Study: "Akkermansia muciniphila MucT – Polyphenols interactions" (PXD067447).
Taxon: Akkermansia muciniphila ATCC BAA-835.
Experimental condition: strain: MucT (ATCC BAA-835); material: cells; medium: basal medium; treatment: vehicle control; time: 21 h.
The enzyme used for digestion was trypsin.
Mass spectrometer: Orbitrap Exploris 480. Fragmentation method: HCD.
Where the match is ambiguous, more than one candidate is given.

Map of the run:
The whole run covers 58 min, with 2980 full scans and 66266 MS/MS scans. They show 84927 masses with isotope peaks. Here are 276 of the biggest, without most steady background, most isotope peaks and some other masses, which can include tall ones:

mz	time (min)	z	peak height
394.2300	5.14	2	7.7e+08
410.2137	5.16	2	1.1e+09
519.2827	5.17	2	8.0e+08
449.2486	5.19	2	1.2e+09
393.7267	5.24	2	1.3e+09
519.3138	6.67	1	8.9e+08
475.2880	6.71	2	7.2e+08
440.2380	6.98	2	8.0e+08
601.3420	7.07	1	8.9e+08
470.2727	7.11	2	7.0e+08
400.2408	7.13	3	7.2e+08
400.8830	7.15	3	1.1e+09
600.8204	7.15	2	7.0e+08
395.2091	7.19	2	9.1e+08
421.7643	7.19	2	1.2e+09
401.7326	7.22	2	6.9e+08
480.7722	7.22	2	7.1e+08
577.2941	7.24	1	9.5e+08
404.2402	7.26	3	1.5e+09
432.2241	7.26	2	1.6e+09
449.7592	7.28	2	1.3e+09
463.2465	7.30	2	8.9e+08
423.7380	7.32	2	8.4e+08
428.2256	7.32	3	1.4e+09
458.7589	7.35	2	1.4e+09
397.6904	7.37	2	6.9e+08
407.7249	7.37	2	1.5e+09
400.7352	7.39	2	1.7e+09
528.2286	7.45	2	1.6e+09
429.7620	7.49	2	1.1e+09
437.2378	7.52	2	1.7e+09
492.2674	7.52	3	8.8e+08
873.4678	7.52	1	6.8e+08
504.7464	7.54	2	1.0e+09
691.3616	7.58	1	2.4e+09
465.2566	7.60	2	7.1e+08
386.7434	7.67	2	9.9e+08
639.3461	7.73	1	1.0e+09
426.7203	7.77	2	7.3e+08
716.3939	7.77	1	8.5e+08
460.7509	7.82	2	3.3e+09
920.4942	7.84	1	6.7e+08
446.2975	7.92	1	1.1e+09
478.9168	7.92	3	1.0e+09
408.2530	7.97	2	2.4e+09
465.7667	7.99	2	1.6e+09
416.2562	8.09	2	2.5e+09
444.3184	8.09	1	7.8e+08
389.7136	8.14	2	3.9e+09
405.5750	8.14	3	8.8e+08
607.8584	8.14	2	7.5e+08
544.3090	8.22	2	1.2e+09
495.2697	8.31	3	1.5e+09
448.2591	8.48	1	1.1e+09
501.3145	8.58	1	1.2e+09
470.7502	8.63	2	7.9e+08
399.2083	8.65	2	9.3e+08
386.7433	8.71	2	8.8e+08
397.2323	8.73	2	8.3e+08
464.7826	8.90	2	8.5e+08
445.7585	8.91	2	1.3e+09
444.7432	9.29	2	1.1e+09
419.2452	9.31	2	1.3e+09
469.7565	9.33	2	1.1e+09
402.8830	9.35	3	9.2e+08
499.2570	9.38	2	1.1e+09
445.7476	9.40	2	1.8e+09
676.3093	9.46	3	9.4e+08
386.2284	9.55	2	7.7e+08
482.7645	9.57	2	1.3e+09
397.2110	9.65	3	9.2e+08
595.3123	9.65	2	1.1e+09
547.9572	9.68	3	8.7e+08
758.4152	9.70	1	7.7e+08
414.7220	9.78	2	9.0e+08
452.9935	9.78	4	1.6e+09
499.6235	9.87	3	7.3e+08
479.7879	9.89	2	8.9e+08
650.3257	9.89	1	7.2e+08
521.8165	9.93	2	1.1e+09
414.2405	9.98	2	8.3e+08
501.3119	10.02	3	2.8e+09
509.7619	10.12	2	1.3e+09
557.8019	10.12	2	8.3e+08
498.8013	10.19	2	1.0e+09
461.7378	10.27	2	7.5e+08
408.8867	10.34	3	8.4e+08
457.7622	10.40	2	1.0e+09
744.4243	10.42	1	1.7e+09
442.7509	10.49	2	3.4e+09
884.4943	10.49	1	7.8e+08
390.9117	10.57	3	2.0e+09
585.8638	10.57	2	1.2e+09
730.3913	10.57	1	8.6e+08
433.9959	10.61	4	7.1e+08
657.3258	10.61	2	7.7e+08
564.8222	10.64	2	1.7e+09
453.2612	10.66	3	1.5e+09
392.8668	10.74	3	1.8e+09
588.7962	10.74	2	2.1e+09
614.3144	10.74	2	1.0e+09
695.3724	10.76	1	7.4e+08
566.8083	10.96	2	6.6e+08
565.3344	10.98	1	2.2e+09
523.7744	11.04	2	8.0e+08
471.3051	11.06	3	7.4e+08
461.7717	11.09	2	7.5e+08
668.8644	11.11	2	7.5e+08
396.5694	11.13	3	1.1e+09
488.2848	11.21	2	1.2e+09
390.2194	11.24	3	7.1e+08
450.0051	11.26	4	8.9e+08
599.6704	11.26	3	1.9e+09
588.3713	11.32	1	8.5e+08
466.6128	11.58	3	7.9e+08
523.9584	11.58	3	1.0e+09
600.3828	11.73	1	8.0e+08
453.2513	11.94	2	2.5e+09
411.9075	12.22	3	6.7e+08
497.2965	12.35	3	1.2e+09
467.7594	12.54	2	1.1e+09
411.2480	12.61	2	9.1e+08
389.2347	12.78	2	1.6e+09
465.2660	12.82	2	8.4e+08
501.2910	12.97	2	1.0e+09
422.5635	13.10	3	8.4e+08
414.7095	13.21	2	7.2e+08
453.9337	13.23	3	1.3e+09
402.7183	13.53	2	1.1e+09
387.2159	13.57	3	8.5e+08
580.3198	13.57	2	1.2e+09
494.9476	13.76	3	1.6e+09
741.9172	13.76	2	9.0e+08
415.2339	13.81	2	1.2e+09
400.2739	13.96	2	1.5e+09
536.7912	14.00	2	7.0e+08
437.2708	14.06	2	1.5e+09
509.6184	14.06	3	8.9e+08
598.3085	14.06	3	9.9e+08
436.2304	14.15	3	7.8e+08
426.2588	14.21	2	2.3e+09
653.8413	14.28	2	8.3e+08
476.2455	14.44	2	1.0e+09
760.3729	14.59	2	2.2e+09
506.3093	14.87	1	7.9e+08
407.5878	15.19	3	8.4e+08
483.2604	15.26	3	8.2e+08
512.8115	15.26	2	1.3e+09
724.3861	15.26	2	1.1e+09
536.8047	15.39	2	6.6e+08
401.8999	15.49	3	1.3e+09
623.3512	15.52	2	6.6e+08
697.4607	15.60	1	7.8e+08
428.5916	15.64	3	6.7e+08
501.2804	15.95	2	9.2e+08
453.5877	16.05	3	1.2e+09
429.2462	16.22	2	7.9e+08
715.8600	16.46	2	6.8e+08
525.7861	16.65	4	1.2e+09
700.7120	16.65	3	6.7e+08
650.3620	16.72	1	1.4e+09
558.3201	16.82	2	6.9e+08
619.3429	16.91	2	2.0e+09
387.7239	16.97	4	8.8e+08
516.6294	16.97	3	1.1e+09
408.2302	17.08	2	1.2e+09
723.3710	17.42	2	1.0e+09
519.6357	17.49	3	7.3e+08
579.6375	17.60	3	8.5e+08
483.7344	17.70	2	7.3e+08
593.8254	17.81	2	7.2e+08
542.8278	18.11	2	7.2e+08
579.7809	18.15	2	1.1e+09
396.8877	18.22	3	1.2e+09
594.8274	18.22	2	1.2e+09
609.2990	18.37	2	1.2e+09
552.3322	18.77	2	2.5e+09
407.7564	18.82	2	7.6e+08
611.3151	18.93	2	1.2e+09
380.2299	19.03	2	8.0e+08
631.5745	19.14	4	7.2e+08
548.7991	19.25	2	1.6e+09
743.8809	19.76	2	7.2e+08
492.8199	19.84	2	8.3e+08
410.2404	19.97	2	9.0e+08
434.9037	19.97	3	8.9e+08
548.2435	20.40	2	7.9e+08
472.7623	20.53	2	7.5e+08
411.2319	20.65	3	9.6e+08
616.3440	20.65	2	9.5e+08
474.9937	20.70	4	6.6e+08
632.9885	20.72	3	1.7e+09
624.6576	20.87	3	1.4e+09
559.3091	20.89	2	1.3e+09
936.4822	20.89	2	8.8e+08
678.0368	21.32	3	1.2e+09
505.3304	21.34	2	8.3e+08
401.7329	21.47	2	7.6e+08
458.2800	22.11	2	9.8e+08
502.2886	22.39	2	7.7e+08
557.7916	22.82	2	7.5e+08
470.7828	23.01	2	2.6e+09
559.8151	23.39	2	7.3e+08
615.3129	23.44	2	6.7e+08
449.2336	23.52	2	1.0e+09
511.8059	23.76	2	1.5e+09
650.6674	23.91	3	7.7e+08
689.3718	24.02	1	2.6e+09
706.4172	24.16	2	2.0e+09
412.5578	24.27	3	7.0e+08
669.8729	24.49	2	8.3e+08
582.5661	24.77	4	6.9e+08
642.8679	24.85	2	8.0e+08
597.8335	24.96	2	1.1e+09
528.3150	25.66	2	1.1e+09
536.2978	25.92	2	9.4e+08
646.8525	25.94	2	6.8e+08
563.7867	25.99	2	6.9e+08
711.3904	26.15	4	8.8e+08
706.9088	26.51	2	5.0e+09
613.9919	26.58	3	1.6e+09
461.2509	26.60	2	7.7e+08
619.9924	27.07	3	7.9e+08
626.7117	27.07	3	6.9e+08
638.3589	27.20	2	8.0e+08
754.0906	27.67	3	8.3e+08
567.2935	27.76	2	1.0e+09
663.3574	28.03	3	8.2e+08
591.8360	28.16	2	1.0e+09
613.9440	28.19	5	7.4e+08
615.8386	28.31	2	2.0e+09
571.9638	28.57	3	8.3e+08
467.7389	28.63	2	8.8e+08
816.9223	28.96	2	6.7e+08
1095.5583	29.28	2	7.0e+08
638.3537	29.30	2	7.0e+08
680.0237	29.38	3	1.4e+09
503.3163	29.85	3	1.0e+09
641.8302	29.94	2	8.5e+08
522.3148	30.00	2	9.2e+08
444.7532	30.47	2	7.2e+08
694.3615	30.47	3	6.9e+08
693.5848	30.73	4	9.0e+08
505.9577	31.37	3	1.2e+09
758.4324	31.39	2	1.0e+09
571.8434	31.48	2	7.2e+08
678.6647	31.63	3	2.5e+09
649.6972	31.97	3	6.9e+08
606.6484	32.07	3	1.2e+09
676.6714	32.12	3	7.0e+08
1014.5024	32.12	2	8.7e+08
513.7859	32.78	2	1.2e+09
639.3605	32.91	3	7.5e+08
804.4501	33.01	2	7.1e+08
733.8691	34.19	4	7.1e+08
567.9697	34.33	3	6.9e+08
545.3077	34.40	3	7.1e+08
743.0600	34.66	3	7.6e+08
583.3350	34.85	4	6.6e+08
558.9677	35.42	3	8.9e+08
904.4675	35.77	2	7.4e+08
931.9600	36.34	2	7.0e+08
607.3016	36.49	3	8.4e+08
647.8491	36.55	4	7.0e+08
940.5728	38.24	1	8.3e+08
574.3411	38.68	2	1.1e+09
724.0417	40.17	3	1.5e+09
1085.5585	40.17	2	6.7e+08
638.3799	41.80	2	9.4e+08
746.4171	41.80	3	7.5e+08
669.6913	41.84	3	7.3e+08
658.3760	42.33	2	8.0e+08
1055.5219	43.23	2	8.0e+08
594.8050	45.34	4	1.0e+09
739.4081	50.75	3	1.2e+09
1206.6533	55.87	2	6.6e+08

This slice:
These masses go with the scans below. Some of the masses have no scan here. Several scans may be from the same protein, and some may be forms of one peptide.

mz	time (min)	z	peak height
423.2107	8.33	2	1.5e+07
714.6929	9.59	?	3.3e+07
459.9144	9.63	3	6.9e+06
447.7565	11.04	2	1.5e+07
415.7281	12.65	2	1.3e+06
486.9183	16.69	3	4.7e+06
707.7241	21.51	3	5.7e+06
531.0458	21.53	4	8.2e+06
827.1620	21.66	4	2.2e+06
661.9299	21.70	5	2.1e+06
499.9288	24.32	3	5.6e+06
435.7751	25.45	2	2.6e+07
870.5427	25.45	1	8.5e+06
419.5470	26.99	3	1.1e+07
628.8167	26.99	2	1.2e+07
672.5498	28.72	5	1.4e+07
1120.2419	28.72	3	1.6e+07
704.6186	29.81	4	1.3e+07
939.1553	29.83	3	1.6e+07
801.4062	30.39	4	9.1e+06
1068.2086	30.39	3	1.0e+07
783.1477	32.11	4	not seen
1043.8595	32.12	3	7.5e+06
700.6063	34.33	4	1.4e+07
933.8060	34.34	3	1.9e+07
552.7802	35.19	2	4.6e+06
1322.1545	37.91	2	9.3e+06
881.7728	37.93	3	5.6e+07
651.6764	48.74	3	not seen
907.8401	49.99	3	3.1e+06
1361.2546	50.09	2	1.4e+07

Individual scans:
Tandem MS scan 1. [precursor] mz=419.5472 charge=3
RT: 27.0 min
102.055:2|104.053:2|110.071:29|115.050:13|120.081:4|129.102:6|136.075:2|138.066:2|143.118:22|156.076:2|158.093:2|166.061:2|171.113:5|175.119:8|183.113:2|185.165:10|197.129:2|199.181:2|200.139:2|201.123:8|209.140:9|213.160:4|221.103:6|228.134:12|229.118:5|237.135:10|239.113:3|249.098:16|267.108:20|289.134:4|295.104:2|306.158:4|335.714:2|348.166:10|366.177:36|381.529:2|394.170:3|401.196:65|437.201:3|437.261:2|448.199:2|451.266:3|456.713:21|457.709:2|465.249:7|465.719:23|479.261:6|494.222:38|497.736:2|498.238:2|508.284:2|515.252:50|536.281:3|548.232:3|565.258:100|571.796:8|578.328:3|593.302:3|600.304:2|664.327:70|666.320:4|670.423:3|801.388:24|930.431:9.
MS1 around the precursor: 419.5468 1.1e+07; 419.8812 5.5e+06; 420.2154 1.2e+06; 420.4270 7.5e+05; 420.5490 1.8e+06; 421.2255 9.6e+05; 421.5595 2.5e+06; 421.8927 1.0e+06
Annotated peaks:
175.119	y1
306.158	y2
437.201	y3
494.222	y4
565.258	y5
664.327	y6
801.388	y7
401.196	y7²⁺
930.431	y8
465.719	y8²⁺
515.252	y9²⁺
571.796	y10²⁺
381.529	y10³⁺
600.304	y11²⁺
115.050	b2
228.134	b3
593.302	b6
158.093	y1-NH3
289.134	y2-NH3
548.232	y5-NH3
456.713	y8-H2O²⁺
200.139	a3
143.118	GL-CO internal
171.113	GL internal
185.165	LV-CO internal
201.123	VE-CO internal
209.140	HV-CO internal
213.160	LV internal
229.118	VE internal
237.135	HV internal
239.113	EH-CO internal
249.098	EH-H2O internal
267.108	EH internal
348.166	VEH-H2O internal
366.177	VEH internal
465.249	VEHV internal
479.261	LVEH internal
102.055	immonium E
104.053	immonium M
110.071	immonium H
ID: GGLVEHVAGMMR
Probability correct: 0.99
Source protein: Metal dependent phosphohydrolase (Amuc_0847, B2UQE5)

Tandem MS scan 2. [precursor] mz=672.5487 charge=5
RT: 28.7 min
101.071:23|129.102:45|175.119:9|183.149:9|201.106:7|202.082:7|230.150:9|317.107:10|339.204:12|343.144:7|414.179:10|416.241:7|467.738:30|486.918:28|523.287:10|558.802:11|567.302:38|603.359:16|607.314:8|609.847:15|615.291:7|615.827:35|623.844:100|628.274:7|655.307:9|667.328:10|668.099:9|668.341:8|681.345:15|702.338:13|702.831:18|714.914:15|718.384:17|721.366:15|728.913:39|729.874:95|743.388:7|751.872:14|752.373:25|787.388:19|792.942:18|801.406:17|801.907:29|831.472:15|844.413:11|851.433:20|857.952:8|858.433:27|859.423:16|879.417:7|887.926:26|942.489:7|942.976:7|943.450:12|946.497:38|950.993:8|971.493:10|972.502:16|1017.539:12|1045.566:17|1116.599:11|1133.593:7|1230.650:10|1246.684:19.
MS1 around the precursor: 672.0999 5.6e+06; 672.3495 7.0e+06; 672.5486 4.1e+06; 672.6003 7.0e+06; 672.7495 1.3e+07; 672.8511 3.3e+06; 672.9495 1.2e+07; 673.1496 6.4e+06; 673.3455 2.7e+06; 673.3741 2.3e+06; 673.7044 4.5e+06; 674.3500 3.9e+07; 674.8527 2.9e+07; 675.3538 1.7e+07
Annotated peaks:
175.119	y1
603.359	y5
718.384	y6
831.472	y7
416.241	y7²⁺
946.497	y8
1045.566	y9
523.287	y9²⁺
1116.599	y10
558.802	y10²⁺
1230.650	y11
615.827	y11²⁺
681.345	y12²⁺
729.874	y13²⁺
486.918	y13³⁺
787.388	y14²⁺
844.413	y15²⁺
887.926	y16²⁺
230.150	b2
607.314	b5
1133.593	b9
567.302	b9²⁺
1246.684	b10
623.844	b10²⁺
728.913	b12²⁺
792.942	b13²⁺
950.993	b16²⁺
721.366	y13-NH3²⁺
879.417	y16-NH3²⁺
942.489	b16-NH3²⁺
202.082	SN internal
317.107	SND internal
339.204	PLQ internal
343.144	PMN internal
414.179	PMNA internal
628.274	PMNAVD internal
655.307	PLQSND internal
101.071	immonium Q
ID: TKDYVIRQELPLQSNDPMNAVDLDTAQKR
Probability correct: 0.99
Source protein: Outer membrane protein assembly factor BamA (Amuc_1053, B2UQZ4)

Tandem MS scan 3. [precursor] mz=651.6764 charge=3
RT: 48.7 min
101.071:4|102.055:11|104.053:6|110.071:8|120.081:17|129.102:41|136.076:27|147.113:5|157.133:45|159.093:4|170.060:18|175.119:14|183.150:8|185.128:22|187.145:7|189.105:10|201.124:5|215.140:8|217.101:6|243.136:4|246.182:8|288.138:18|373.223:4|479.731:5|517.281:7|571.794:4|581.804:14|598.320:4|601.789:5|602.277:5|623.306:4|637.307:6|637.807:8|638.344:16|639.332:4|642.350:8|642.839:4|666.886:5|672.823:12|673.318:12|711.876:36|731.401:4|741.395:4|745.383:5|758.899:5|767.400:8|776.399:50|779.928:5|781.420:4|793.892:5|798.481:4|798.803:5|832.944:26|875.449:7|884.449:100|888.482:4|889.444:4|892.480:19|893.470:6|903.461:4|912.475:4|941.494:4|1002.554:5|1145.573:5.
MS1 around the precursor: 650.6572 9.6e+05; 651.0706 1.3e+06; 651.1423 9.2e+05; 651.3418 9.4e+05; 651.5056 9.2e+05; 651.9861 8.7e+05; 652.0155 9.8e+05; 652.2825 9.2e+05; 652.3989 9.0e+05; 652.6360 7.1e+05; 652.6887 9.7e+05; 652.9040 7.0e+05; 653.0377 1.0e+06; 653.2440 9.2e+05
Annotated peaks:
175.119	y1
517.281	y8²⁺
581.804	y9²⁺
638.344	y10²⁺
711.876	y11²⁺
776.399	y12²⁺
832.944	y13²⁺
884.449	y14²⁺
185.128	b2
288.138	b3
889.444	b15²⁺
741.395	y6-NH3
1145.573	y9-NH3
767.400	y12-H2O²⁺
875.449	y14-H2O²⁺
157.133	a2
189.105	LC-CO internal
217.101	LC internal
101.071	immonium Q
102.055	immonium E
120.081	immonium F
ID: ALCIEFIEQFGERLQR selected as M+1
Probability correct: 0.99
Source protein: Metal dependent phosphohydrolase (Amuc_0847, B2UQE5)

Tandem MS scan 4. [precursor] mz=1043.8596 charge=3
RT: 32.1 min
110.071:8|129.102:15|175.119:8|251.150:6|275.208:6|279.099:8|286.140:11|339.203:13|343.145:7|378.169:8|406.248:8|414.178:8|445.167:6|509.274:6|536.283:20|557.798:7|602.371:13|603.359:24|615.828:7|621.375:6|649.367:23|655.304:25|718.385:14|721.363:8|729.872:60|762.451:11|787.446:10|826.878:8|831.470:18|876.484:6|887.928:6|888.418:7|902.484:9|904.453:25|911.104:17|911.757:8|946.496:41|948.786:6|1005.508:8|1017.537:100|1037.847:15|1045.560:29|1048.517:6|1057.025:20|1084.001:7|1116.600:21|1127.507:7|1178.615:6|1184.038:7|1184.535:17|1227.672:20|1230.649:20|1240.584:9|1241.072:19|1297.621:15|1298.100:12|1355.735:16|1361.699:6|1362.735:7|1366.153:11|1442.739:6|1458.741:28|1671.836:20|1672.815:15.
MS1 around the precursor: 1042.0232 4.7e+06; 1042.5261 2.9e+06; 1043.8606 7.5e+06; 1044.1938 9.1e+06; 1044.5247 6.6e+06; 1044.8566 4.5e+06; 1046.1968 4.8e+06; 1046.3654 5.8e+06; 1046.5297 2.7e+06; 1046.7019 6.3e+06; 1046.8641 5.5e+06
Against scan 2, this peptide measures about 229.15 Da lighter. The peaks in common include scan 2's y7, y8, y9, y10, y11, y11²⁺, y13²⁺ and y16²⁺. Shifted by that mass, divided by the ion's charge: that scan's b5 to 378.169 (b3 here), b9 to 904.453 (b7 here), b10 to 1017.537 (b8 here), b10²⁺ to 509.274 (b8²⁺ here).
Annotated peaks:
175.119	y1
603.359	y5
718.385	y6
831.470	y7
946.496	y8
1045.560	y9
1116.600	y10
1230.649	y11
615.828	y11²⁺
1361.699	y12
1458.741	y13
729.872	y13²⁺
887.928	y16²⁺
1057.025	y19²⁺
279.099	b2
378.169	b3
904.453	b7
1017.537	b8
509.274	b8²⁺
557.798	b9²⁺
1227.672	b10
1355.735	b11
1671.836	b14
721.363	y13-NH3²⁺
1048.517	y19-NH3²⁺
1037.847	precursor-H2O³⁺
286.140	AVD internal
339.203	PLQ internal
343.145	PMN internal
414.178	PMNA internal
445.167	QSND internal
655.304	PLQSND internal
ID: DYVIRQELPLQSNDPMNAVDLDTAQKR
Probability correct: 0.99
Source protein: Outer membrane protein assembly factor BamA (Amuc_1053, B2UQZ4)

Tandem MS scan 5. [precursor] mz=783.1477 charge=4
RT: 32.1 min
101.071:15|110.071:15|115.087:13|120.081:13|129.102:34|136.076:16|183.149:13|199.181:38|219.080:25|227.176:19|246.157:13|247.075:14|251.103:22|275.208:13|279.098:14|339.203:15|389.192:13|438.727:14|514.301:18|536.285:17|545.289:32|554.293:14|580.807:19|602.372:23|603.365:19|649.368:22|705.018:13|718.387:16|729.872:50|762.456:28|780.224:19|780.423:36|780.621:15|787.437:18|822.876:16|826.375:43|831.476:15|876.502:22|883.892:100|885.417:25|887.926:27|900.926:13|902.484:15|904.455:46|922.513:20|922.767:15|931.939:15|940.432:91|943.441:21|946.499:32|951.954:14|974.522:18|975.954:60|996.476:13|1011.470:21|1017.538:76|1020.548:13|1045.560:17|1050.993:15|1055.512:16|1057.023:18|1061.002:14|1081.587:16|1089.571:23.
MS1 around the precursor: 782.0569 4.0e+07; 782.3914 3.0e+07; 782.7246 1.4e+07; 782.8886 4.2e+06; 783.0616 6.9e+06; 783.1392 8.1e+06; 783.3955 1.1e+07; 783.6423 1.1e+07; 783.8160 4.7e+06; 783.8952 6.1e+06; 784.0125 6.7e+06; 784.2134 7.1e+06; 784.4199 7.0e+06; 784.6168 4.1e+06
Same neutral mass as scan 4, in a different charge state and at about the same time. Recurring here: scan 4's y5, y6, y7, y8, y9, y13²⁺, y16²⁺ and y19²⁺.
Annotated peaks:
603.365	y5
718.387	y6
831.476	y7
946.499	y8
1045.560	y9
729.872	y13²⁺
887.926	y16²⁺
951.954	y17²⁺
1057.023	y19²⁺
705.018	y19³⁺
279.098	b2
904.455	b7
1017.538	b8
943.441	y17-NH3²⁺
251.103	a2
339.203	PLQ internal
101.071	immonium Q
136.076	immonium Y
ID: DYVIRQELPLQSNDPMNAVDLDTAQKR
Probability correct: 0.90
Source protein: Outer membrane protein assembly factor BamA (Amuc_1053, B2UQZ4)

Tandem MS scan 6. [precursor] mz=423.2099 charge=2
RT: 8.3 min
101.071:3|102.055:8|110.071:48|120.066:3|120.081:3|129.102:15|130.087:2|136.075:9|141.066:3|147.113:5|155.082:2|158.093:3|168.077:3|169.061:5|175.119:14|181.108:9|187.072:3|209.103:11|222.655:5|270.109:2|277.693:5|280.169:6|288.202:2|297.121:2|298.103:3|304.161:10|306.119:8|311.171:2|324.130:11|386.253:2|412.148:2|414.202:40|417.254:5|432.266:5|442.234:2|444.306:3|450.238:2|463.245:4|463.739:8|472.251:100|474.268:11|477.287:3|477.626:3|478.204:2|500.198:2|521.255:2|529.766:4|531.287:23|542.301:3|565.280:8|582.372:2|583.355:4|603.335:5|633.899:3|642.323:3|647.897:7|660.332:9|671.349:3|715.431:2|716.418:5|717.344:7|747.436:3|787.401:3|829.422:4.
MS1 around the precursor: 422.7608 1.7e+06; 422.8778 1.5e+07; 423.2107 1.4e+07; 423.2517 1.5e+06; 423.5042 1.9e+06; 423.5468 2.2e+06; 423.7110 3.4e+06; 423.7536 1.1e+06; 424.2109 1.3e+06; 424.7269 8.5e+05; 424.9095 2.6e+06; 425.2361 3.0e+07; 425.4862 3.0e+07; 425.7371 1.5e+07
Annotated peaks:
175.119	y1
304.161	y2
474.268	y4
531.287	y5
660.332	y6
717.344	y7
642.323	y6-H2O
168.077	b2-H2O
169.061	b2-NH3
297.121	b3-H2O
298.103	b3-NH3
412.148	b5-NH3
101.071	a1
158.093	a2
414.202	precursor-H2O²⁺
102.055	immonium E
ID: QGEGGIER
Probability correct: 0.99
Source protein: Phosphate transporter (Amuc_1634, B2UM10)

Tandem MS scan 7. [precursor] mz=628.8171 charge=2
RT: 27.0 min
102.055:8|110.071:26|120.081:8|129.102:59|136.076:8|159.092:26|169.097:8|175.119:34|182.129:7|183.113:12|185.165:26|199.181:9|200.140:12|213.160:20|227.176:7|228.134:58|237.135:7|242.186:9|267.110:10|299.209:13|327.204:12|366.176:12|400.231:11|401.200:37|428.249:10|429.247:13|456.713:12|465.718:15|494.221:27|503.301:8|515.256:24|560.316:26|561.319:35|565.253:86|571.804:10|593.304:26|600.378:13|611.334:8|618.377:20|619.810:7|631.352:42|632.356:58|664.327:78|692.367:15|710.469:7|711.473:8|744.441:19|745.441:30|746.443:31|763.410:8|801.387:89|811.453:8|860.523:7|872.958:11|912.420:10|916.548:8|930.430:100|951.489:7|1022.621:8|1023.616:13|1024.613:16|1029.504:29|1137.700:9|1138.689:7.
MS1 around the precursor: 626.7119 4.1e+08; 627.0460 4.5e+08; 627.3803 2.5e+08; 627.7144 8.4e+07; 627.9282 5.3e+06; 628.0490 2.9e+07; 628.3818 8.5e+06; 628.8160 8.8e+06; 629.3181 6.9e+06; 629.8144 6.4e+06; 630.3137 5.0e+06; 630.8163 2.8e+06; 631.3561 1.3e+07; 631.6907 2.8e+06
Same neutral mass as scan 1, in a different charge state and at about the same time. The peaks in common include scan 1's y4, y5, y6, y7, y7²⁺, y8, y8²⁺ and y9²⁺.
Annotated peaks:
175.119	y1
494.221	y4
565.253	y5
664.327	y6
801.387	y7
401.200	y7²⁺
930.430	y8
465.718	y8²⁺
1029.504	y9
515.256	y9²⁺
228.134	b3
327.204	b4
593.304	b6
692.367	b7
763.410	b8
912.420	y8-H2O
456.713	y8-H2O²⁺
200.140	a3
299.209	a4
619.810	precursor-H2O²⁺
185.165	LV-CO internal
213.160	LV internal
237.135	HV internal
267.110	EH internal
366.176	VEH internal
102.055	immonium E
110.071	immonium H
ID: GGLVEHVAGMMR
Probability correct: 0.99
Source protein: Metal dependent phosphohydrolase (Amuc_0847, B2UQE5)

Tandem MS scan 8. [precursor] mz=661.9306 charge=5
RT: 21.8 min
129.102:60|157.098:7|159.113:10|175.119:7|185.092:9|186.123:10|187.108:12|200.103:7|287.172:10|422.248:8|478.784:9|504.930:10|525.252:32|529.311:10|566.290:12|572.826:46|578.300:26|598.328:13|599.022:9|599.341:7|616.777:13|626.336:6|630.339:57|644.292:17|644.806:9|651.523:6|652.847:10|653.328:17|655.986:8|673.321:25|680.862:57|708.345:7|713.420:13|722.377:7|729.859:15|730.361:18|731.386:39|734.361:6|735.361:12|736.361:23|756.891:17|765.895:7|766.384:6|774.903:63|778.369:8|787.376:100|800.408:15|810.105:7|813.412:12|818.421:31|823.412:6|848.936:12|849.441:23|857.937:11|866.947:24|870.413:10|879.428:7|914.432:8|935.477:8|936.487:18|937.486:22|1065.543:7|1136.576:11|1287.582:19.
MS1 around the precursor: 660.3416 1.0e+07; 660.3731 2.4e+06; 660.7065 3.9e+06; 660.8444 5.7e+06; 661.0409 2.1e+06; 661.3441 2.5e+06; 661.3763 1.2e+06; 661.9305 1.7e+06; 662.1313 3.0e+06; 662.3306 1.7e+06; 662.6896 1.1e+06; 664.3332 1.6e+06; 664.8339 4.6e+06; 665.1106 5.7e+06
Annotated peaks:
175.119	y1
422.248	y7²⁺
478.784	y8²⁺
529.311	y9²⁺
572.826	y10²⁺
630.339	y11²⁺
680.862	y12²⁺
731.386	y13²⁺
774.903	y14²⁺
818.421	y15²⁺
866.947	y16²⁺
578.300	y16³⁺
287.172	b3
616.777	b12²⁺
673.321	b13²⁺
729.859	b14²⁺
787.376	b15²⁺
525.252	b15³⁺
879.428	b17²⁺
626.336	y5-NH3
722.377	y13-H2O²⁺
765.895	y14-H2O²⁺
766.384	y14-NH3²⁺
857.937	y16-H2O²⁺
778.369	b15-H2O²⁺
870.413	b17-H2O²⁺
157.098	PS-CO internal
185.092	PS internal
186.123	GK internal
730.361	b14²⁺+i
ID: TGKPVDMGGHHDLLDPSSTTDSTLVTPSQRR
Probability correct: 0.99
Source protein: D-alanyl-D-alanine dipeptidase (Amuc_1627, B2UM03)

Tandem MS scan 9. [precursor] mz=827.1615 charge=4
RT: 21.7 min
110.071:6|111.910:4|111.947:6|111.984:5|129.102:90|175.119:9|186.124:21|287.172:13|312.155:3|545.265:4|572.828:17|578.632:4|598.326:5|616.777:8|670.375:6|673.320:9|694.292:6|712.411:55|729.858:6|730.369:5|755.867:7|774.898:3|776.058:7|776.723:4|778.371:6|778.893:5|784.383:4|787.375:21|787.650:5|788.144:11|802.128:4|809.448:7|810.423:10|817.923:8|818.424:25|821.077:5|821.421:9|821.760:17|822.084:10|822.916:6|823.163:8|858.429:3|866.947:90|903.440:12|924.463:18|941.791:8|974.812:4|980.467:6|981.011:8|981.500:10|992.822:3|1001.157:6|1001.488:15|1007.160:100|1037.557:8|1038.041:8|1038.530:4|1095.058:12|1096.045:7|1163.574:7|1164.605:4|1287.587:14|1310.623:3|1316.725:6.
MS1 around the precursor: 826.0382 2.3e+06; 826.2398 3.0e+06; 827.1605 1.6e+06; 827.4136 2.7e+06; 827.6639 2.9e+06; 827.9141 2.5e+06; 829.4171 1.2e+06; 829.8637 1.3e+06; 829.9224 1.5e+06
The same neutral mass as scan 8, at another charge and at about the same time. Recurring here: that scan's b13²⁺, b14²⁺, b15²⁺, y1, y10²⁺, y14²⁺, y15²⁺ and y16²⁺.
Annotated peaks:
175.119	y1
572.828	y10²⁺
774.898	y14²⁺
818.424	y15²⁺
866.947	y16²⁺
924.463	y17²⁺
981.011	y18²⁺
1037.557	y19²⁺
1095.058	y20²⁺
730.369	y20³⁺
1163.574	y21²⁺
776.058	y21³⁺
821.760	y22³⁺
903.440	y25³⁺
941.791	y26³⁺
974.812	y27³⁺
1007.160	y28³⁺
287.172	b3
598.326	b6
980.467	b10
616.777	b12²⁺
673.320	b13²⁺
729.858	b14²⁺
787.375	b15²⁺
858.429	y16-NH3²⁺
778.371	b15-H2O²⁺
822.916	precursor-NH3⁴⁺
186.124	GK internal
312.155	PVD internal
110.071	immonium H
823.163	precursor-NH3⁴⁺+i
ID: TGKPVDMGGHHDLLDPSSTTDSTLVTPSQRR
Probability correct: 0.99
Source protein: D-alanyl-D-alanine dipeptidase (Amuc_1627, B2UM03)

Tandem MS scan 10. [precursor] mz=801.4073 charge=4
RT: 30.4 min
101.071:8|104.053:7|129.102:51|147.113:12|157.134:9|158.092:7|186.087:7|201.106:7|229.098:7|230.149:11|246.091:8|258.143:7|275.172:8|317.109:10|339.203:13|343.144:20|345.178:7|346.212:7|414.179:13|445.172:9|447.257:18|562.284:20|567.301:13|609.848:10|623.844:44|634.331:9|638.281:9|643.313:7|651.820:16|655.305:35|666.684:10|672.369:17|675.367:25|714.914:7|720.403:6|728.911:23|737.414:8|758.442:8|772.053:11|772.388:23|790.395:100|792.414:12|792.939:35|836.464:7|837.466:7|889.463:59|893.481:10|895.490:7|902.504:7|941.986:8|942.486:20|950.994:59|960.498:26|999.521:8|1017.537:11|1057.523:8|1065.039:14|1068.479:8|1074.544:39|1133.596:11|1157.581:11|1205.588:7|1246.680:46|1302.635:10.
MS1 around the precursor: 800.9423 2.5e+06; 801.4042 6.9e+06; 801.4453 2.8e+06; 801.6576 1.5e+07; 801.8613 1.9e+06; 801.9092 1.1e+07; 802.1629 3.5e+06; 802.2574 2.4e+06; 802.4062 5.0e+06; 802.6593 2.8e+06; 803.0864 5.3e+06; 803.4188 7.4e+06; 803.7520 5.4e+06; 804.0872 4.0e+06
Relative to scan 2, this peptide measures about 156.11 Da lighter. Shared peaks include that scan's b2, b9, b9²⁺, b10, b10²⁺, b12²⁺, b13²⁺ and b16²⁺. Shifted by that mass: that scan's y5 to 447.257 (y4 here), y6 to 562.284 (y5 here), y7 to 675.367 (y6 here), y8 to 790.395 (y7 here), y9 to 889.463 (y8 here).
Annotated peaks:
147.113	y1
275.172	y2
346.212	y3
447.257	y4
562.284	y5
675.367	y6
790.395	y7
889.463	y8
960.498	y9
1074.544	y10
1205.588	y11
1302.635	y12
651.820	y12²⁺
230.149	b2
345.178	b3
1133.596	b9
567.301	b9²⁺
1246.680	b10
623.844	b10²⁺
672.369	b11²⁺
728.911	b12²⁺
792.939	b13²⁺
836.464	b14²⁺
893.481	b15²⁺
950.994	b16²⁺
634.331	b16³⁺
999.521	b17²⁺
666.684	b17³⁺
1065.039	b18²⁺
1157.581	b20²⁺
772.053	b20³⁺
129.102	y1-H2O
258.143	y2-NH3
772.388	y7-H2O
942.486	y9-H2O
1057.523	y10-NH3
643.313	y12-NH3²⁺
941.986	b16-H2O²⁺
158.092	NA-CO internal
186.087	NA internal
201.106	PM-CO internal
229.098	PM internal
246.091	MN internal
317.109	SND internal
339.203	PLQ internal
343.144	PMN internal
414.179	PMNA internal
655.305	PLQSND internal
101.071	immonium Q
104.053	immonium M
ID: TKDYVIRQELPLQSNDPMNAVDLDTAQK
Probability correct: 0.99
Source protein: Outer membrane protein assembly factor BamA (Amuc_1053, B2UQZ4)

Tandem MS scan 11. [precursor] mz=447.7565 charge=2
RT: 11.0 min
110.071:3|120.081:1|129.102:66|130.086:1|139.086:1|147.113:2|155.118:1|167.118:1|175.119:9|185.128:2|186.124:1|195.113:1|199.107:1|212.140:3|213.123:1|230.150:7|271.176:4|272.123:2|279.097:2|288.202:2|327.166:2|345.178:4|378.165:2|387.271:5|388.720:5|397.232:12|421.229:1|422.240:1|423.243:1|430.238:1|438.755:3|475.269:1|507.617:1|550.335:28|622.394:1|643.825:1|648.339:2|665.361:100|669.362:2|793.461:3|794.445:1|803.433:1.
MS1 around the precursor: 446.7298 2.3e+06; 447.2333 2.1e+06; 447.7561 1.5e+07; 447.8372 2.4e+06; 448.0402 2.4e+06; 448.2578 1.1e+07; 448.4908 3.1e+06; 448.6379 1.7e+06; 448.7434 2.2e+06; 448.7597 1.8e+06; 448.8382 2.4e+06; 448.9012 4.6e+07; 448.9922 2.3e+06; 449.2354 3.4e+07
Annotated peaks:
175.119	y1
288.202	y2
387.271	y3
550.335	y4
665.361	y5
793.461	y6
397.232	y6²⁺
230.150	b2
345.178	b3
271.176	y2-NH3
648.339	y5-NH3
388.720	y6-NH3²⁺
212.140	b2-H2O
213.123	b2-NH3
327.166	b3-H2O
438.755	precursor-H2O²⁺
279.097	DY internal
378.165	DYV internal
ID: TKDYVIR
Probability correct: 0.99
Source protein: Outer membrane protein assembly factor BamA (Amuc_1053, B2UQZ4)

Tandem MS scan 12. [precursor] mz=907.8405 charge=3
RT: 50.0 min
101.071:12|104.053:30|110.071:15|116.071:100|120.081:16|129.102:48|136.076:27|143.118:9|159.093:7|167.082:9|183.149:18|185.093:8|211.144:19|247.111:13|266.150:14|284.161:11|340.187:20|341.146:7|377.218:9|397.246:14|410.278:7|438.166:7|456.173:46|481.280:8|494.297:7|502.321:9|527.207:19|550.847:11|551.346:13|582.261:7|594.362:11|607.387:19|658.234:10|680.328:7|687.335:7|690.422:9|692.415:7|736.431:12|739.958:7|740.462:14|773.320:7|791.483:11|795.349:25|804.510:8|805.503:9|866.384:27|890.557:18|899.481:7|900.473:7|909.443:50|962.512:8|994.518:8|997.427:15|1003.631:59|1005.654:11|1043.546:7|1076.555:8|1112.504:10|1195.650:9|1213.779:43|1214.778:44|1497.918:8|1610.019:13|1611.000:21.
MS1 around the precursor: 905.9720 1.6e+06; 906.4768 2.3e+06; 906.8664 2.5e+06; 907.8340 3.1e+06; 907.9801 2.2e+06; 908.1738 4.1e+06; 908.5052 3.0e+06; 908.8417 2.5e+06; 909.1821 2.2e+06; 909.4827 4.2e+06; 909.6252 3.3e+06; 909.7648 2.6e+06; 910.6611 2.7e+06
Annotated peaks:
116.071	y1
247.111	y2
773.320	y8
1112.504	y11
410.278	b4
692.415	b7
791.483	b8
890.557	b9
1003.631	b10
502.321	b10²⁺
550.847	b11²⁺
1213.779	b12
607.387	b12²⁺
1610.019	b16
805.503	b16²⁺
997.427	y10-H2O
690.422	b14-H2O²⁺
739.958	b15-H2O²⁺
740.462	b15-NH3²⁺
266.150	PSV-H2O internal
284.161	PSV internal
340.187	PLE internal
341.146	PDGA internal
397.246	LPSV internal
456.173	PDGAD internal
481.280	PANVV internal
494.297	PLPSV internal
594.362	PANVVL internal
104.053	immonium M
551.346	b11²⁺+i
1214.778	b12+i
ID: KAPLPANVVLPLPSVLPLEPDGADAMP
Probability correct: 0.90
Source protein: Metal dependent phosphohydrolase (Amuc_0847, B2UQE5)

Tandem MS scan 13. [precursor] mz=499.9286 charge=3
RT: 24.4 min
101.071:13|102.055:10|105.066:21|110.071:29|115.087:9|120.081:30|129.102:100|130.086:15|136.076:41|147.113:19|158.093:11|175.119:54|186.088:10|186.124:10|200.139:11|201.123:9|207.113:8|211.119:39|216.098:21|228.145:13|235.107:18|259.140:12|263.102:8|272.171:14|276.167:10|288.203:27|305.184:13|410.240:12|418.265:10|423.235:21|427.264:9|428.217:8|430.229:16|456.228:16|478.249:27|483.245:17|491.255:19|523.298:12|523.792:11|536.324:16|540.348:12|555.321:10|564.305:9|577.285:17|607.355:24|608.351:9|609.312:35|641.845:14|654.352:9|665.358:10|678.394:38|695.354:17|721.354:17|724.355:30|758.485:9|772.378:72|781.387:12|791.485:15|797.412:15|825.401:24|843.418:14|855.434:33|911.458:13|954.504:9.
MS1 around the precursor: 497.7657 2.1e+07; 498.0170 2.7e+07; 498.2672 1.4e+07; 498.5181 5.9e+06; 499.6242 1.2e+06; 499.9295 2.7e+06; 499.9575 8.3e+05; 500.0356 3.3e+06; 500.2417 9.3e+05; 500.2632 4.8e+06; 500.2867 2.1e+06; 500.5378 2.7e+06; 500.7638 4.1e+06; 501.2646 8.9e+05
Annotated peaks:
147.113	y1
536.324	y5
607.355	y6
678.394	y7
791.485	y8
641.845	y12²⁺
216.098	b2
129.102	y1-H2O
130.086	y1-NH3
101.071	immonium Q
102.055	immonium E
120.081	immonium F
136.076	immonium Y
ID: SQYAEQIAAGFGKK
Probability correct: 0.90
Source protein: Adenosylcobinamide kinase (CXT95_03420, A0AAX0WLC5)

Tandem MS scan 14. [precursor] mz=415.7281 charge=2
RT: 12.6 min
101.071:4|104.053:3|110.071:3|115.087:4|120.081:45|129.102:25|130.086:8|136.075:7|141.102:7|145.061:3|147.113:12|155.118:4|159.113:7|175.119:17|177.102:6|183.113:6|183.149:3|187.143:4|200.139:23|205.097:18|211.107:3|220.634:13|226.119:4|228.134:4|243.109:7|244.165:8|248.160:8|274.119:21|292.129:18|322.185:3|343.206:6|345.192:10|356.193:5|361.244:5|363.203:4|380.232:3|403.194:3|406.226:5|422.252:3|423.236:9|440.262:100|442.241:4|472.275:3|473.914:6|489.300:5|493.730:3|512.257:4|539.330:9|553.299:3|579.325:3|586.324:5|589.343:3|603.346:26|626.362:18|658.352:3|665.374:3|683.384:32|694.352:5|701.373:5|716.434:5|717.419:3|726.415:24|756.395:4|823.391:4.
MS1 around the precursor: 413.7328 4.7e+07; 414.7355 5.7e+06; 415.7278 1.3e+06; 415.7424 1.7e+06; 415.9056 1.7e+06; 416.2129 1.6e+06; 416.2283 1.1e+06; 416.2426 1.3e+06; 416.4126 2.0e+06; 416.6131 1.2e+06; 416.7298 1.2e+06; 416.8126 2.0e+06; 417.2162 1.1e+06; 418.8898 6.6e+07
Annotated peaks:
175.119	y1
343.206	y3
440.262	y4
220.634	y4²⁺
539.330	y5
626.362	y6
683.384	y7
205.097	b2
292.129	b3
422.252	y4-H2O
423.236	y4-NH3
665.374	y7-H2O
274.119	b3-H2O
177.102	a2
145.061	GS internal
120.081	immonium F
ID: FGSVPPAR
Probability correct: 0.90
Source protein: Phosphate transporter (Amuc_1634, B2UM10)

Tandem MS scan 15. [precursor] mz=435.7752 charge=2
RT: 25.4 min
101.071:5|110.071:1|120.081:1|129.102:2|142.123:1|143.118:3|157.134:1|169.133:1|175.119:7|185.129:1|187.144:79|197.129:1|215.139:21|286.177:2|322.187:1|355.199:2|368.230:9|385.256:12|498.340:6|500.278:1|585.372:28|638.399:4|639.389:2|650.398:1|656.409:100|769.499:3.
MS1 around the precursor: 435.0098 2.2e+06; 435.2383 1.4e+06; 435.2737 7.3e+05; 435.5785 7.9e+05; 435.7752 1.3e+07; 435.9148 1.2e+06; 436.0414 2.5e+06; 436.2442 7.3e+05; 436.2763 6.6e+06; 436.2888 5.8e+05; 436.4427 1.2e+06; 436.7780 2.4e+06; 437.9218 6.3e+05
Annotated peaks:
175.119	y1
385.256	y3
498.340	y4
585.372	y5
656.409	y6
769.499	y7
215.139	b2
286.177	b3
368.230	y3-NH3
638.399	y6-H2O
639.389	y6-NH3
197.129	b2-H2O
355.199	b4-H2O
187.144	a2
157.134	LA-CO internal
185.129	LA internal
ID: TLASLPLR
Probability correct: 0.99
Source protein: Metal dependent phosphohydrolase (Amuc_0847, B2UQE5)

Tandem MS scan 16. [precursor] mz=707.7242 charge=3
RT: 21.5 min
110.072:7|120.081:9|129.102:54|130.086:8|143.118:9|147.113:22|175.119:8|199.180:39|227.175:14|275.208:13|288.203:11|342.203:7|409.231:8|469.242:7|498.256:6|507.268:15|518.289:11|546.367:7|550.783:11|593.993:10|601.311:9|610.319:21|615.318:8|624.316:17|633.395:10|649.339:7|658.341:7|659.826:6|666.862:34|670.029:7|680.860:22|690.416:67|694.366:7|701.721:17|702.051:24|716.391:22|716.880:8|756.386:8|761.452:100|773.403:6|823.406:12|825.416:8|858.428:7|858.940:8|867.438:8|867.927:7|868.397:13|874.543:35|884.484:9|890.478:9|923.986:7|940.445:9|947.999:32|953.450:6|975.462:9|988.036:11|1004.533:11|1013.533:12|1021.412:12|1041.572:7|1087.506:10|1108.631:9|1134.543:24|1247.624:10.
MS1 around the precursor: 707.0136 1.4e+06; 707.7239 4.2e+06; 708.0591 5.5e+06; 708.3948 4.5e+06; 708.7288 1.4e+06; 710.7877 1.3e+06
Annotated peaks:
147.113	y1
275.208	y2
546.367	y5
633.395	y6
690.416	y7
761.452	y8
874.543	y9
1108.631	y11
890.478	y16²⁺
593.993	y16³⁺
947.999	y17²⁺
1004.533	y18²⁺
670.029	y18³⁺
227.175	b2
342.203	b3
756.386	b6
884.484	b7
1013.533	b8
507.268	b8²⁺
550.783	b9²⁺
1247.624	b10
624.316	b10²⁺
680.860	b11²⁺
716.391	b12²⁺
867.438	b16²⁺
923.986	b17²⁺
988.036	b18²⁺
129.102	y1-H2O
130.086	y1-NH3
610.319	b5-NH3
498.256	b8-H2O²⁺
615.318	b10-H2O²⁺
858.428	b16-H2O²⁺
858.940	b16-NH3²⁺
199.180	a2
701.721	precursor-H2O³⁺
702.051	precursor-NH3³⁺
120.081	immonium F
ID: LLDEREKESFLAGSGTLKK
Probability correct: 0.99
Source protein: Metal dependent phosphohydrolase (Amuc_0847, B2UQE5)

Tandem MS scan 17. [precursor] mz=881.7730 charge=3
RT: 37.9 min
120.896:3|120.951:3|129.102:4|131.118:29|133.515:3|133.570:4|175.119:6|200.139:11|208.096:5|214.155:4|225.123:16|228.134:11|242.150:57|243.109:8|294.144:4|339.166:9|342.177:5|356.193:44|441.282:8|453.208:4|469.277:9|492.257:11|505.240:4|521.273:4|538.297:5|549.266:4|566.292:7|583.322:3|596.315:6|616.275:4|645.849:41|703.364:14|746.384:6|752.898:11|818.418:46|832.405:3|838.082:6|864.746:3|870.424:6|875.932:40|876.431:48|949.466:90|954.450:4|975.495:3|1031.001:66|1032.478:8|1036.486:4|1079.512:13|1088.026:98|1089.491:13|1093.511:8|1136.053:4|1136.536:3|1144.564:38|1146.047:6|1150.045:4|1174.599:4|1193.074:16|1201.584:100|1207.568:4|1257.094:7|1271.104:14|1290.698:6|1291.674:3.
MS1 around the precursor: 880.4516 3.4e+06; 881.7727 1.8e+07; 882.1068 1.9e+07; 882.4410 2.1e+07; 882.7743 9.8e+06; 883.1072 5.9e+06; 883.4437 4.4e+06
Annotated peaks:
175.119	y1
492.257	y4
596.315	y11²⁺
1290.698	y12
645.849	y12²⁺
703.364	y13²⁺
752.898	y14²⁺
818.418	y15²⁺
875.932	y16²⁺
949.466	y17²⁺
1031.001	y18²⁺
1088.026	y19²⁺
1144.564	y20²⁺
1201.584	y21²⁺
242.150	b2
356.193	b3
469.277	b4
583.322	b5
746.384	b6
975.495	y9-NH3
1174.599	y11-NH3
1079.512	y19-NH3²⁺
1136.053	y20-NH3²⁺
1193.074	y21-NH3²⁺
1257.094	y22-NH3²⁺
225.123	b2-NH3
339.166	b3-NH3
566.292	b5-NH3
876.431	b7-NH3
214.155	a2
441.282	a4
200.139	NL-CO internal
228.134	NL internal
243.109	QN internal
342.177	NLN internal
505.240	NLNY internal
ID: LQNLNYFDMVDVAQVGSTRPGYR
Probability correct: 0.99
Source protein: Outer membrane protein assembly factor BamA (Amuc_1053, B2UQZ4)

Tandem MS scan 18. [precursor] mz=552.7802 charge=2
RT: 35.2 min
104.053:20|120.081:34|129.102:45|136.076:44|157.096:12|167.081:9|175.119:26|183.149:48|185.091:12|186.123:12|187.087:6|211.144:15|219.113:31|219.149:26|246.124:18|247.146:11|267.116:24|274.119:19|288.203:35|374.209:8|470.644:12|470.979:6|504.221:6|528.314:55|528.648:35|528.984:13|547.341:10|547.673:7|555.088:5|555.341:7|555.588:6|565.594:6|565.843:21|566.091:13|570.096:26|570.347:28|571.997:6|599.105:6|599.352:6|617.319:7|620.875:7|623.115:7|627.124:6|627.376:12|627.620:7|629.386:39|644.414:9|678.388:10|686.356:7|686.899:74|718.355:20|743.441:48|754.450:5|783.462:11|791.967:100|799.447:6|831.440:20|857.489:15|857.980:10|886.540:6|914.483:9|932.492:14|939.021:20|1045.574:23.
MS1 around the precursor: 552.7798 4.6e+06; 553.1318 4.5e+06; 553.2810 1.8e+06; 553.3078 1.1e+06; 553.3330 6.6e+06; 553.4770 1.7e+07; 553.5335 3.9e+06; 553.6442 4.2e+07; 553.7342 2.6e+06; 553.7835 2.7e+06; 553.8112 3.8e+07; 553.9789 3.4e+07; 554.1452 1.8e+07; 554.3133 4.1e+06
Annotated peaks:
175.119	y1
504.221	y4
718.355	y6
831.440	y7
274.119	b2
246.124	a2
ID: SWLTLECPR
Probability correct: 0.90
Source protein: Adenosylcobinamide kinase (CXT95_03420, A0AAX0WLC5)

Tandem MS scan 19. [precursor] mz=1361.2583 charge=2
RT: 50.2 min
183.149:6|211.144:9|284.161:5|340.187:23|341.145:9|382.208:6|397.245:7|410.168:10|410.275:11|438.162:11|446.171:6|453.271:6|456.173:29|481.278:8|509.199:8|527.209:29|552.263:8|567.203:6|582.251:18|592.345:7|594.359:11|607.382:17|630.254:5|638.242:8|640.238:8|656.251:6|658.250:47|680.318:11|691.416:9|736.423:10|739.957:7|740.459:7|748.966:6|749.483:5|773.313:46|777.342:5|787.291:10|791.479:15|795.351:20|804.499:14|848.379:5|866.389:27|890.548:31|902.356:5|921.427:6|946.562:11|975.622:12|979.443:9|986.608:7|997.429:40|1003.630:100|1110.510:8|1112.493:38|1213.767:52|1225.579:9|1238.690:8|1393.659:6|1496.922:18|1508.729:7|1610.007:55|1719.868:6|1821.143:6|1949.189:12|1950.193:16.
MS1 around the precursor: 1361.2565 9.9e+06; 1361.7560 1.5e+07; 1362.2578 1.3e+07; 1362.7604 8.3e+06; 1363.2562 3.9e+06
The same neutral mass as scan 12, in a different charge state and at about the same time. Recurring here: that scan's b4, b8, b9, b10, b12, b16, y8 and y11.
Annotated peaks:
773.313	y8
902.356	y9
1112.493	y11
1225.579	y12
1508.729	y15
410.275	b4
791.479	b8
890.548	b9
1003.630	b10
1213.767	b12
1496.922	b15
748.966	b15²⁺
1610.007	b16
1949.189	b19
658.250	y7-H2O
997.429	y10-H2O
1393.659	y14-H2O
986.608	b10-NH3
739.957	b15-H2O²⁺
183.149	PL-CO internal
211.144	PL internal
284.161	PSV internal
340.187	PLE internal
341.145	PDGA internal
382.208	PANV internal
397.245	LPSV internal
453.271	LPLE internal
456.173	PDGAD internal
481.278	PANVV internal
527.209	PDGADA internal
552.263	PLEPD internal
592.345	PLPANV internal
594.359	PANVVL internal
607.382	PLPSVL internal
740.459	b15-H2O²⁺+i
1950.193	b19+i
ID: KAPLPANVVLPLPSVLPLEPDGADAMP
Probability correct: 0.90
Source protein: Metal dependent phosphohydrolase (Amuc_0847, B2UQE5)

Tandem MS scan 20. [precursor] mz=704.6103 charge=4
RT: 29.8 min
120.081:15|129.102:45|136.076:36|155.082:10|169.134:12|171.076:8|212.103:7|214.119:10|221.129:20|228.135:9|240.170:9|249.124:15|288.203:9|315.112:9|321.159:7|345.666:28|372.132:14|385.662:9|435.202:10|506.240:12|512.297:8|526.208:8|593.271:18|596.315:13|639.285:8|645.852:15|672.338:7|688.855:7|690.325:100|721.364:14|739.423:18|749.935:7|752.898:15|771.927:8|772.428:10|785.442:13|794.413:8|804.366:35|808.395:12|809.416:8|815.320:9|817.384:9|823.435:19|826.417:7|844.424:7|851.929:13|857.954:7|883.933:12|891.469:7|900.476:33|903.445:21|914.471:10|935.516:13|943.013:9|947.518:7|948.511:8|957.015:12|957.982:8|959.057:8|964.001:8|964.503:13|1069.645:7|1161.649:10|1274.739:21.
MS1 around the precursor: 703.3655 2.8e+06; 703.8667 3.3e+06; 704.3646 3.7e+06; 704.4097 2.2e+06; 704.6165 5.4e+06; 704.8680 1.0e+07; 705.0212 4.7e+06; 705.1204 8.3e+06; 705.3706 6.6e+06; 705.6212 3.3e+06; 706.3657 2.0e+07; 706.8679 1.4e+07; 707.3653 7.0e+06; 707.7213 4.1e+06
Relative to scan 17, the neutral mass is about 172.11 Da heavier. Shared peaks include scan 17's y11²⁺, y12²⁺ and y14²⁺.
Annotated peaks:
596.315	y11²⁺
645.852	y12²⁺
752.898	y14²⁺
826.417	y15²⁺
883.933	y16²⁺
512.297	b4
739.423	b6
321.159	y2-NH3
794.413	y15-CH4SO²⁺
851.929	y16-CH4SO²⁺
903.445	b15-H2O²⁺
120.081	immonium F
136.076	immonium Y
ID: RLQNLNYFDM[Oxidation]VDVAQVGSTRPGYR
Probability correct: 0.90
Source protein: Outer membrane protein assembly factor BamA (Amuc_1053, B2UQZ4)

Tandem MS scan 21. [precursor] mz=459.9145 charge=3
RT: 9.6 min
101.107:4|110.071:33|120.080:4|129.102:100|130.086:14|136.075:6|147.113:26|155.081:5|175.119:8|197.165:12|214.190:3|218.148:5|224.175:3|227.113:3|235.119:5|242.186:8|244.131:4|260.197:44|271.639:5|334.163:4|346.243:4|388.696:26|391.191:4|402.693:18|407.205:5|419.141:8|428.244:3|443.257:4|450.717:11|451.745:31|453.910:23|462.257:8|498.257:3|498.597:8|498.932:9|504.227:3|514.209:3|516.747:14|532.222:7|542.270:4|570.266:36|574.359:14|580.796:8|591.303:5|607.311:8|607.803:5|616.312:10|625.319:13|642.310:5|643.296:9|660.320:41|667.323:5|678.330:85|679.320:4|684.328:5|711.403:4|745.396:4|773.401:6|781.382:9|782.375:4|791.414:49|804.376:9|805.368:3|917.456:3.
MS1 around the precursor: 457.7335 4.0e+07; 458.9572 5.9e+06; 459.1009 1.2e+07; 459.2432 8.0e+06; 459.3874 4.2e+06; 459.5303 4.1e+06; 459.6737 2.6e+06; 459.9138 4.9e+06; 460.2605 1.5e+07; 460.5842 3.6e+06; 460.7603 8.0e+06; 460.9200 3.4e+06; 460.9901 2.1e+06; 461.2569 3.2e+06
Annotated peaks:
147.113	y1
218.148	y2
346.243	y3
574.359	y5
711.403	y6
407.205	b3
570.266	b4
667.323	b5
334.163	b5²⁺
804.376	b6
402.693	b6²⁺
917.456	b7
516.747	b8²⁺
580.796	b9²⁺
616.312	b10²⁺
129.102	y1-H2O
130.086	y1-NH3
443.257	y4-H2O
227.113	b2-NH3
450.717	b7-NH3²⁺
607.311	b10-H2O²⁺
607.803	b10-NH3²⁺
542.270	a4
453.910	precursor-H2O³⁺
101.107	immonium K
110.071	immonium H
136.075	immonium Y
ID: SRYYPHIDKAK
Probability correct: 0.99
Source protein: D-alanyl-D-alanine dipeptidase (Amuc_1627, B2UM03)
Further peaks fit a co-eluting peptide: KISESDLK, 2+, precursor 460.26. Ions: b2 242.186, y2 260.197, y4 462.257, b6 660.320, y6 678.330, b7 773.401, y7 791.414

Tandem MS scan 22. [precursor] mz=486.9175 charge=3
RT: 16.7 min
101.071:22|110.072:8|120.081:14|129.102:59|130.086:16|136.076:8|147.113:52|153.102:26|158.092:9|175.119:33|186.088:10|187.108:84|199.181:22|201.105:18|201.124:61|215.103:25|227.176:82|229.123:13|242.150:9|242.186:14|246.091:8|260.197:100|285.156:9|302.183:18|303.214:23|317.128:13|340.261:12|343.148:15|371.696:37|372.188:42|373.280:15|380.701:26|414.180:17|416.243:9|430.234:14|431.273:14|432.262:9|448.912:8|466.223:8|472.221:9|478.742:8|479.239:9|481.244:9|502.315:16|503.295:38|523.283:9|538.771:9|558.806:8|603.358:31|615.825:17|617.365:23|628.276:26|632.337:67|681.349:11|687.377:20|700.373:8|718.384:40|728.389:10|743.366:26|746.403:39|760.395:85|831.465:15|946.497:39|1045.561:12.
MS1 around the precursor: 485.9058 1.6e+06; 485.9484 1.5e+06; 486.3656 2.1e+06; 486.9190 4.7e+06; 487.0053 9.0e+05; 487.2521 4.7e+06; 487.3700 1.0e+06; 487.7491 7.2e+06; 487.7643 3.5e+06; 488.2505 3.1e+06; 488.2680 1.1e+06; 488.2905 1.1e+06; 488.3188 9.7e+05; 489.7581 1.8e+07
Against scan 4, this peptide measures about 1670.83 Da lighter. The peaks in common include that scan's y1, y5, y6, y7, y8, y9 and y11²⁺.
Annotated peaks:
175.119	y1
303.214	y2
431.273	y3
502.315	y4
603.358	y5
302.183	y5²⁺
718.384	y6
831.465	y7
416.243	y7²⁺
946.497	y8
1045.561	y9
523.283	y9²⁺
558.806	y10²⁺
615.825	y11²⁺
681.349	y12²⁺
343.148	b3
414.180	b4
628.276	b6
158.092	y1-NH3
700.373	y6-H2O
201.105	a2
481.244	precursor-NH3³⁺
285.156	NAV internal
317.128	MNA internal
101.071	immonium Q
ID: PMNAVDLDTAQKR
Probability correct: 0.99
Source protein: Outer membrane protein assembly factor BamA (Amuc_1053, B2UQZ4)

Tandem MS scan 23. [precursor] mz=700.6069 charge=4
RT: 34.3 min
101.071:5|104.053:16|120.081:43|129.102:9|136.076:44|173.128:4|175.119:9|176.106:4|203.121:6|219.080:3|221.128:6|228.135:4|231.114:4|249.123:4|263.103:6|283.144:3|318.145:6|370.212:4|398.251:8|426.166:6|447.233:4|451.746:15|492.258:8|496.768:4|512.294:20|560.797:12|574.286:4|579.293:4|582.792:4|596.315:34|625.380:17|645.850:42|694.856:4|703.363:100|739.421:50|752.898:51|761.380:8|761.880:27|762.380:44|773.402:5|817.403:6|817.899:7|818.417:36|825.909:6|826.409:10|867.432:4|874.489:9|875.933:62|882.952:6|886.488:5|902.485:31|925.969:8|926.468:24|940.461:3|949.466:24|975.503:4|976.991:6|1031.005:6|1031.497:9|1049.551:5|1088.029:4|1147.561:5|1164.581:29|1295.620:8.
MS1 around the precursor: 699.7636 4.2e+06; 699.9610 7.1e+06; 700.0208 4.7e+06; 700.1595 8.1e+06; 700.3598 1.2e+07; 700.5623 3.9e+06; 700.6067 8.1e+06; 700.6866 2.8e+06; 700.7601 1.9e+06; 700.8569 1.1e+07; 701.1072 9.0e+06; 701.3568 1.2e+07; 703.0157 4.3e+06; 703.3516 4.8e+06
Against scan 20, the neutral mass is about 16.01 Da lighter. Recurring here: that scan's b4, b6, y11²⁺, y12²⁺ and y14²⁺. Moved by the same mass, divided by the ion's charge: that scan's y15²⁺ to 818.417, y16²⁺ to 875.933.
Annotated peaks:
175.119	y1
492.258	y4
447.233	y8²⁺
496.768	y9²⁺
560.797	y10²⁺
596.315	y11²⁺
645.850	y12²⁺
703.363	y13²⁺
752.898	y14²⁺
818.417	y15²⁺
875.933	y16²⁺
949.466	y17²⁺
1031.005	y18²⁺
1088.029	y19²⁺
398.251	b3
512.294	b4
625.380	b5
739.421	b6
370.212	b6²⁺
902.485	b7
451.746	b7²⁺
1049.551	b8
1164.581	b9
582.792	b9²⁺
1295.620	b10
975.503	y9-NH3
694.856	y13-NH3²⁺
940.461	y17-H2O²⁺
1147.561	b9-NH3
574.286	b9-NH3²⁺
874.489	a7
203.121	MV-CO internal
228.135	NL internal
231.114	MV internal
263.103	FD internal
318.145	PGY internal
426.166	YFD internal
101.071	immonium Q
104.053	immonium M
120.081	immonium F
136.076	immonium Y
1031.497	y18²⁺+i
ID: RLQNLNYFDMVDVAQVGSTRPGYR
Probability correct: 0.99
Source protein: Outer membrane protein assembly factor BamA (Amuc_1053, B2UQZ4)

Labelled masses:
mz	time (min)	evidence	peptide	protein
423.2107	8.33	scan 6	QGEGGIER	Phosphate transporter (B2UM10)
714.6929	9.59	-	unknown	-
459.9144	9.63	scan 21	SRYYPHIDKAK	D-alanyl-D-alanine dipeptidase (B2UM03)
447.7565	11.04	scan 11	TKDYVIR	Outer membrane protein assembly factor BamA (B2UQZ4)
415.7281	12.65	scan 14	FGSVPPAR	Phosphate transporter (B2UM10)
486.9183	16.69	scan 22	PMNAVDLDTAQKR	Outer membrane protein assembly factor BamA (B2UQZ4)
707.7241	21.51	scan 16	LLDEREKESFLAGSGTLKK	Metal dependent phosphohydrolase (B2UQE5)
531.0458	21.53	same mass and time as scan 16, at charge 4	LLDEREKESFLAGSGTLKK	Metal dependent phosphohydrolase (B2UQE5)
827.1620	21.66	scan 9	TGKPVDMGGHHDLLDPSSTTDSTLVTPSQRR	D-alanyl-D-alanine dipeptidase (B2UM03)
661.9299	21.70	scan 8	TGKPVDMGGHHDLLDPSSTTDSTLVTPSQRR	D-alanyl-D-alanine dipeptidase (B2UM03)
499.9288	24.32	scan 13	SQYAEQIAAGFGKK	Adenosylcobinamide kinase (A0AAX0WLC5)
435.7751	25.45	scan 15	TLASLPLR	Metal dependent phosphohydrolase (B2UQE5)
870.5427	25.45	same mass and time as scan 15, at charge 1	TLASLPLR	Metal dependent phosphohydrolase (B2UQE5)
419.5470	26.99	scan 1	GGLVEHVAGMMR	Metal dependent phosphohydrolase (B2UQE5)
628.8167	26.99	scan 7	GGLVEHVAGMMR	Metal dependent phosphohydrolase (B2UQE5)
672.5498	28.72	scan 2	TKDYVIRQELPLQSNDPMNAVDLDTAQKR	Outer membrane protein assembly factor BamA (B2UQZ4)
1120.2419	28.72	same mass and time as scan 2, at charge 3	TKDYVIRQELPLQSNDPMNAVDLDTAQKR	Outer membrane protein assembly factor BamA (B2UQZ4)
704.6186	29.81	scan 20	RLQNLNYFDM[Oxidation]VDVAQVGSTRPGYR	Outer membrane protein assembly factor BamA (B2UQZ4)
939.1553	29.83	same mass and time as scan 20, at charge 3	RLQNLNYFDM[Oxidation]VDVAQVGSTRPGYR	Outer membrane protein assembly factor BamA (B2UQZ4)
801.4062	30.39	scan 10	TKDYVIRQELPLQSNDPMNAVDLDTAQK	Outer membrane protein assembly factor BamA (B2UQZ4)
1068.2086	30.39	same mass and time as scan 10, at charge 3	TKDYVIRQELPLQSNDPMNAVDLDTAQK	Outer membrane protein assembly factor BamA (B2UQZ4)
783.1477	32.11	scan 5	DYVIRQELPLQSNDPMNAVDLDTAQKR	Outer membrane protein assembly factor BamA (B2UQZ4)
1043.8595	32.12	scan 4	DYVIRQELPLQSNDPMNAVDLDTAQKR	Outer membrane protein assembly factor BamA (B2UQZ4)
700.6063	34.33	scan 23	RLQNLNYFDMVDVAQVGSTRPGYR	Outer membrane protein assembly factor BamA (B2UQZ4)
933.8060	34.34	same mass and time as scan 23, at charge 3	RLQNLNYFDMVDVAQVGSTRPGYR	Outer membrane protein assembly factor BamA (B2UQZ4)
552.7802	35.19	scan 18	SWLTLECPR	Adenosylcobinamide kinase (A0AAX0WLC5)
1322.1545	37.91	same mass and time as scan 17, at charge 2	LQNLNYFDMVDVAQVGSTRPGYR	Outer membrane protein assembly factor BamA (B2UQZ4)
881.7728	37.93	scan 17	LQNLNYFDMVDVAQVGSTRPGYR	Outer membrane protein assembly factor BamA (B2UQZ4)
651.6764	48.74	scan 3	ALCIEFIEQFGERLQR selected as M+1	Metal dependent phosphohydrolase (B2UQE5)
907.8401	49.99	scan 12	KAPLPANVVLPLPSVLPLEPDGADAMP	Metal dependent phosphohydrolase (B2UQE5)
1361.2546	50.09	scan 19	KAPLPANVVLPLPSVLPLEPDGADAMP	Metal dependent phosphohydrolase (B2UQE5)

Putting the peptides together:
- Scans 1, 3, 7, 12, 15, 16 and 19: 5 peptides of Metal dependent phosphohydrolase (Amuc_0847, B2UQE5). These scans cover residues 68-75, 100-118, 141-156, 169-180 and 328-354 of its 354 residues.
- Scans 2, 4, 5, 10, 11, 17, 20, 22 and 23: 7 peptides of Outer membrane protein assembly factor BamA (Amuc_1053, B2UQZ4). These scans cover residues 410-461 of its 807 residues.
- Scans 6 and 14: 2 peptides of Phosphate transporter (Amuc_1634, B2UM10). These scans cover residues 353-368 of its 746 residues.
- Scans 8, 9 and 21: 2 peptides of D-alanyl-D-alanine dipeptidase (Amuc_1627, B2UM03). These scans cover residues 128-138 and 166-196 of its 246 residues.
- Scans 13 and 18: 2 peptides of Adenosylcobinamide kinase (CXT95_03420, A0AAX0WLC5). These scans cover residues 27-40 and 70-78 of its 196 residues.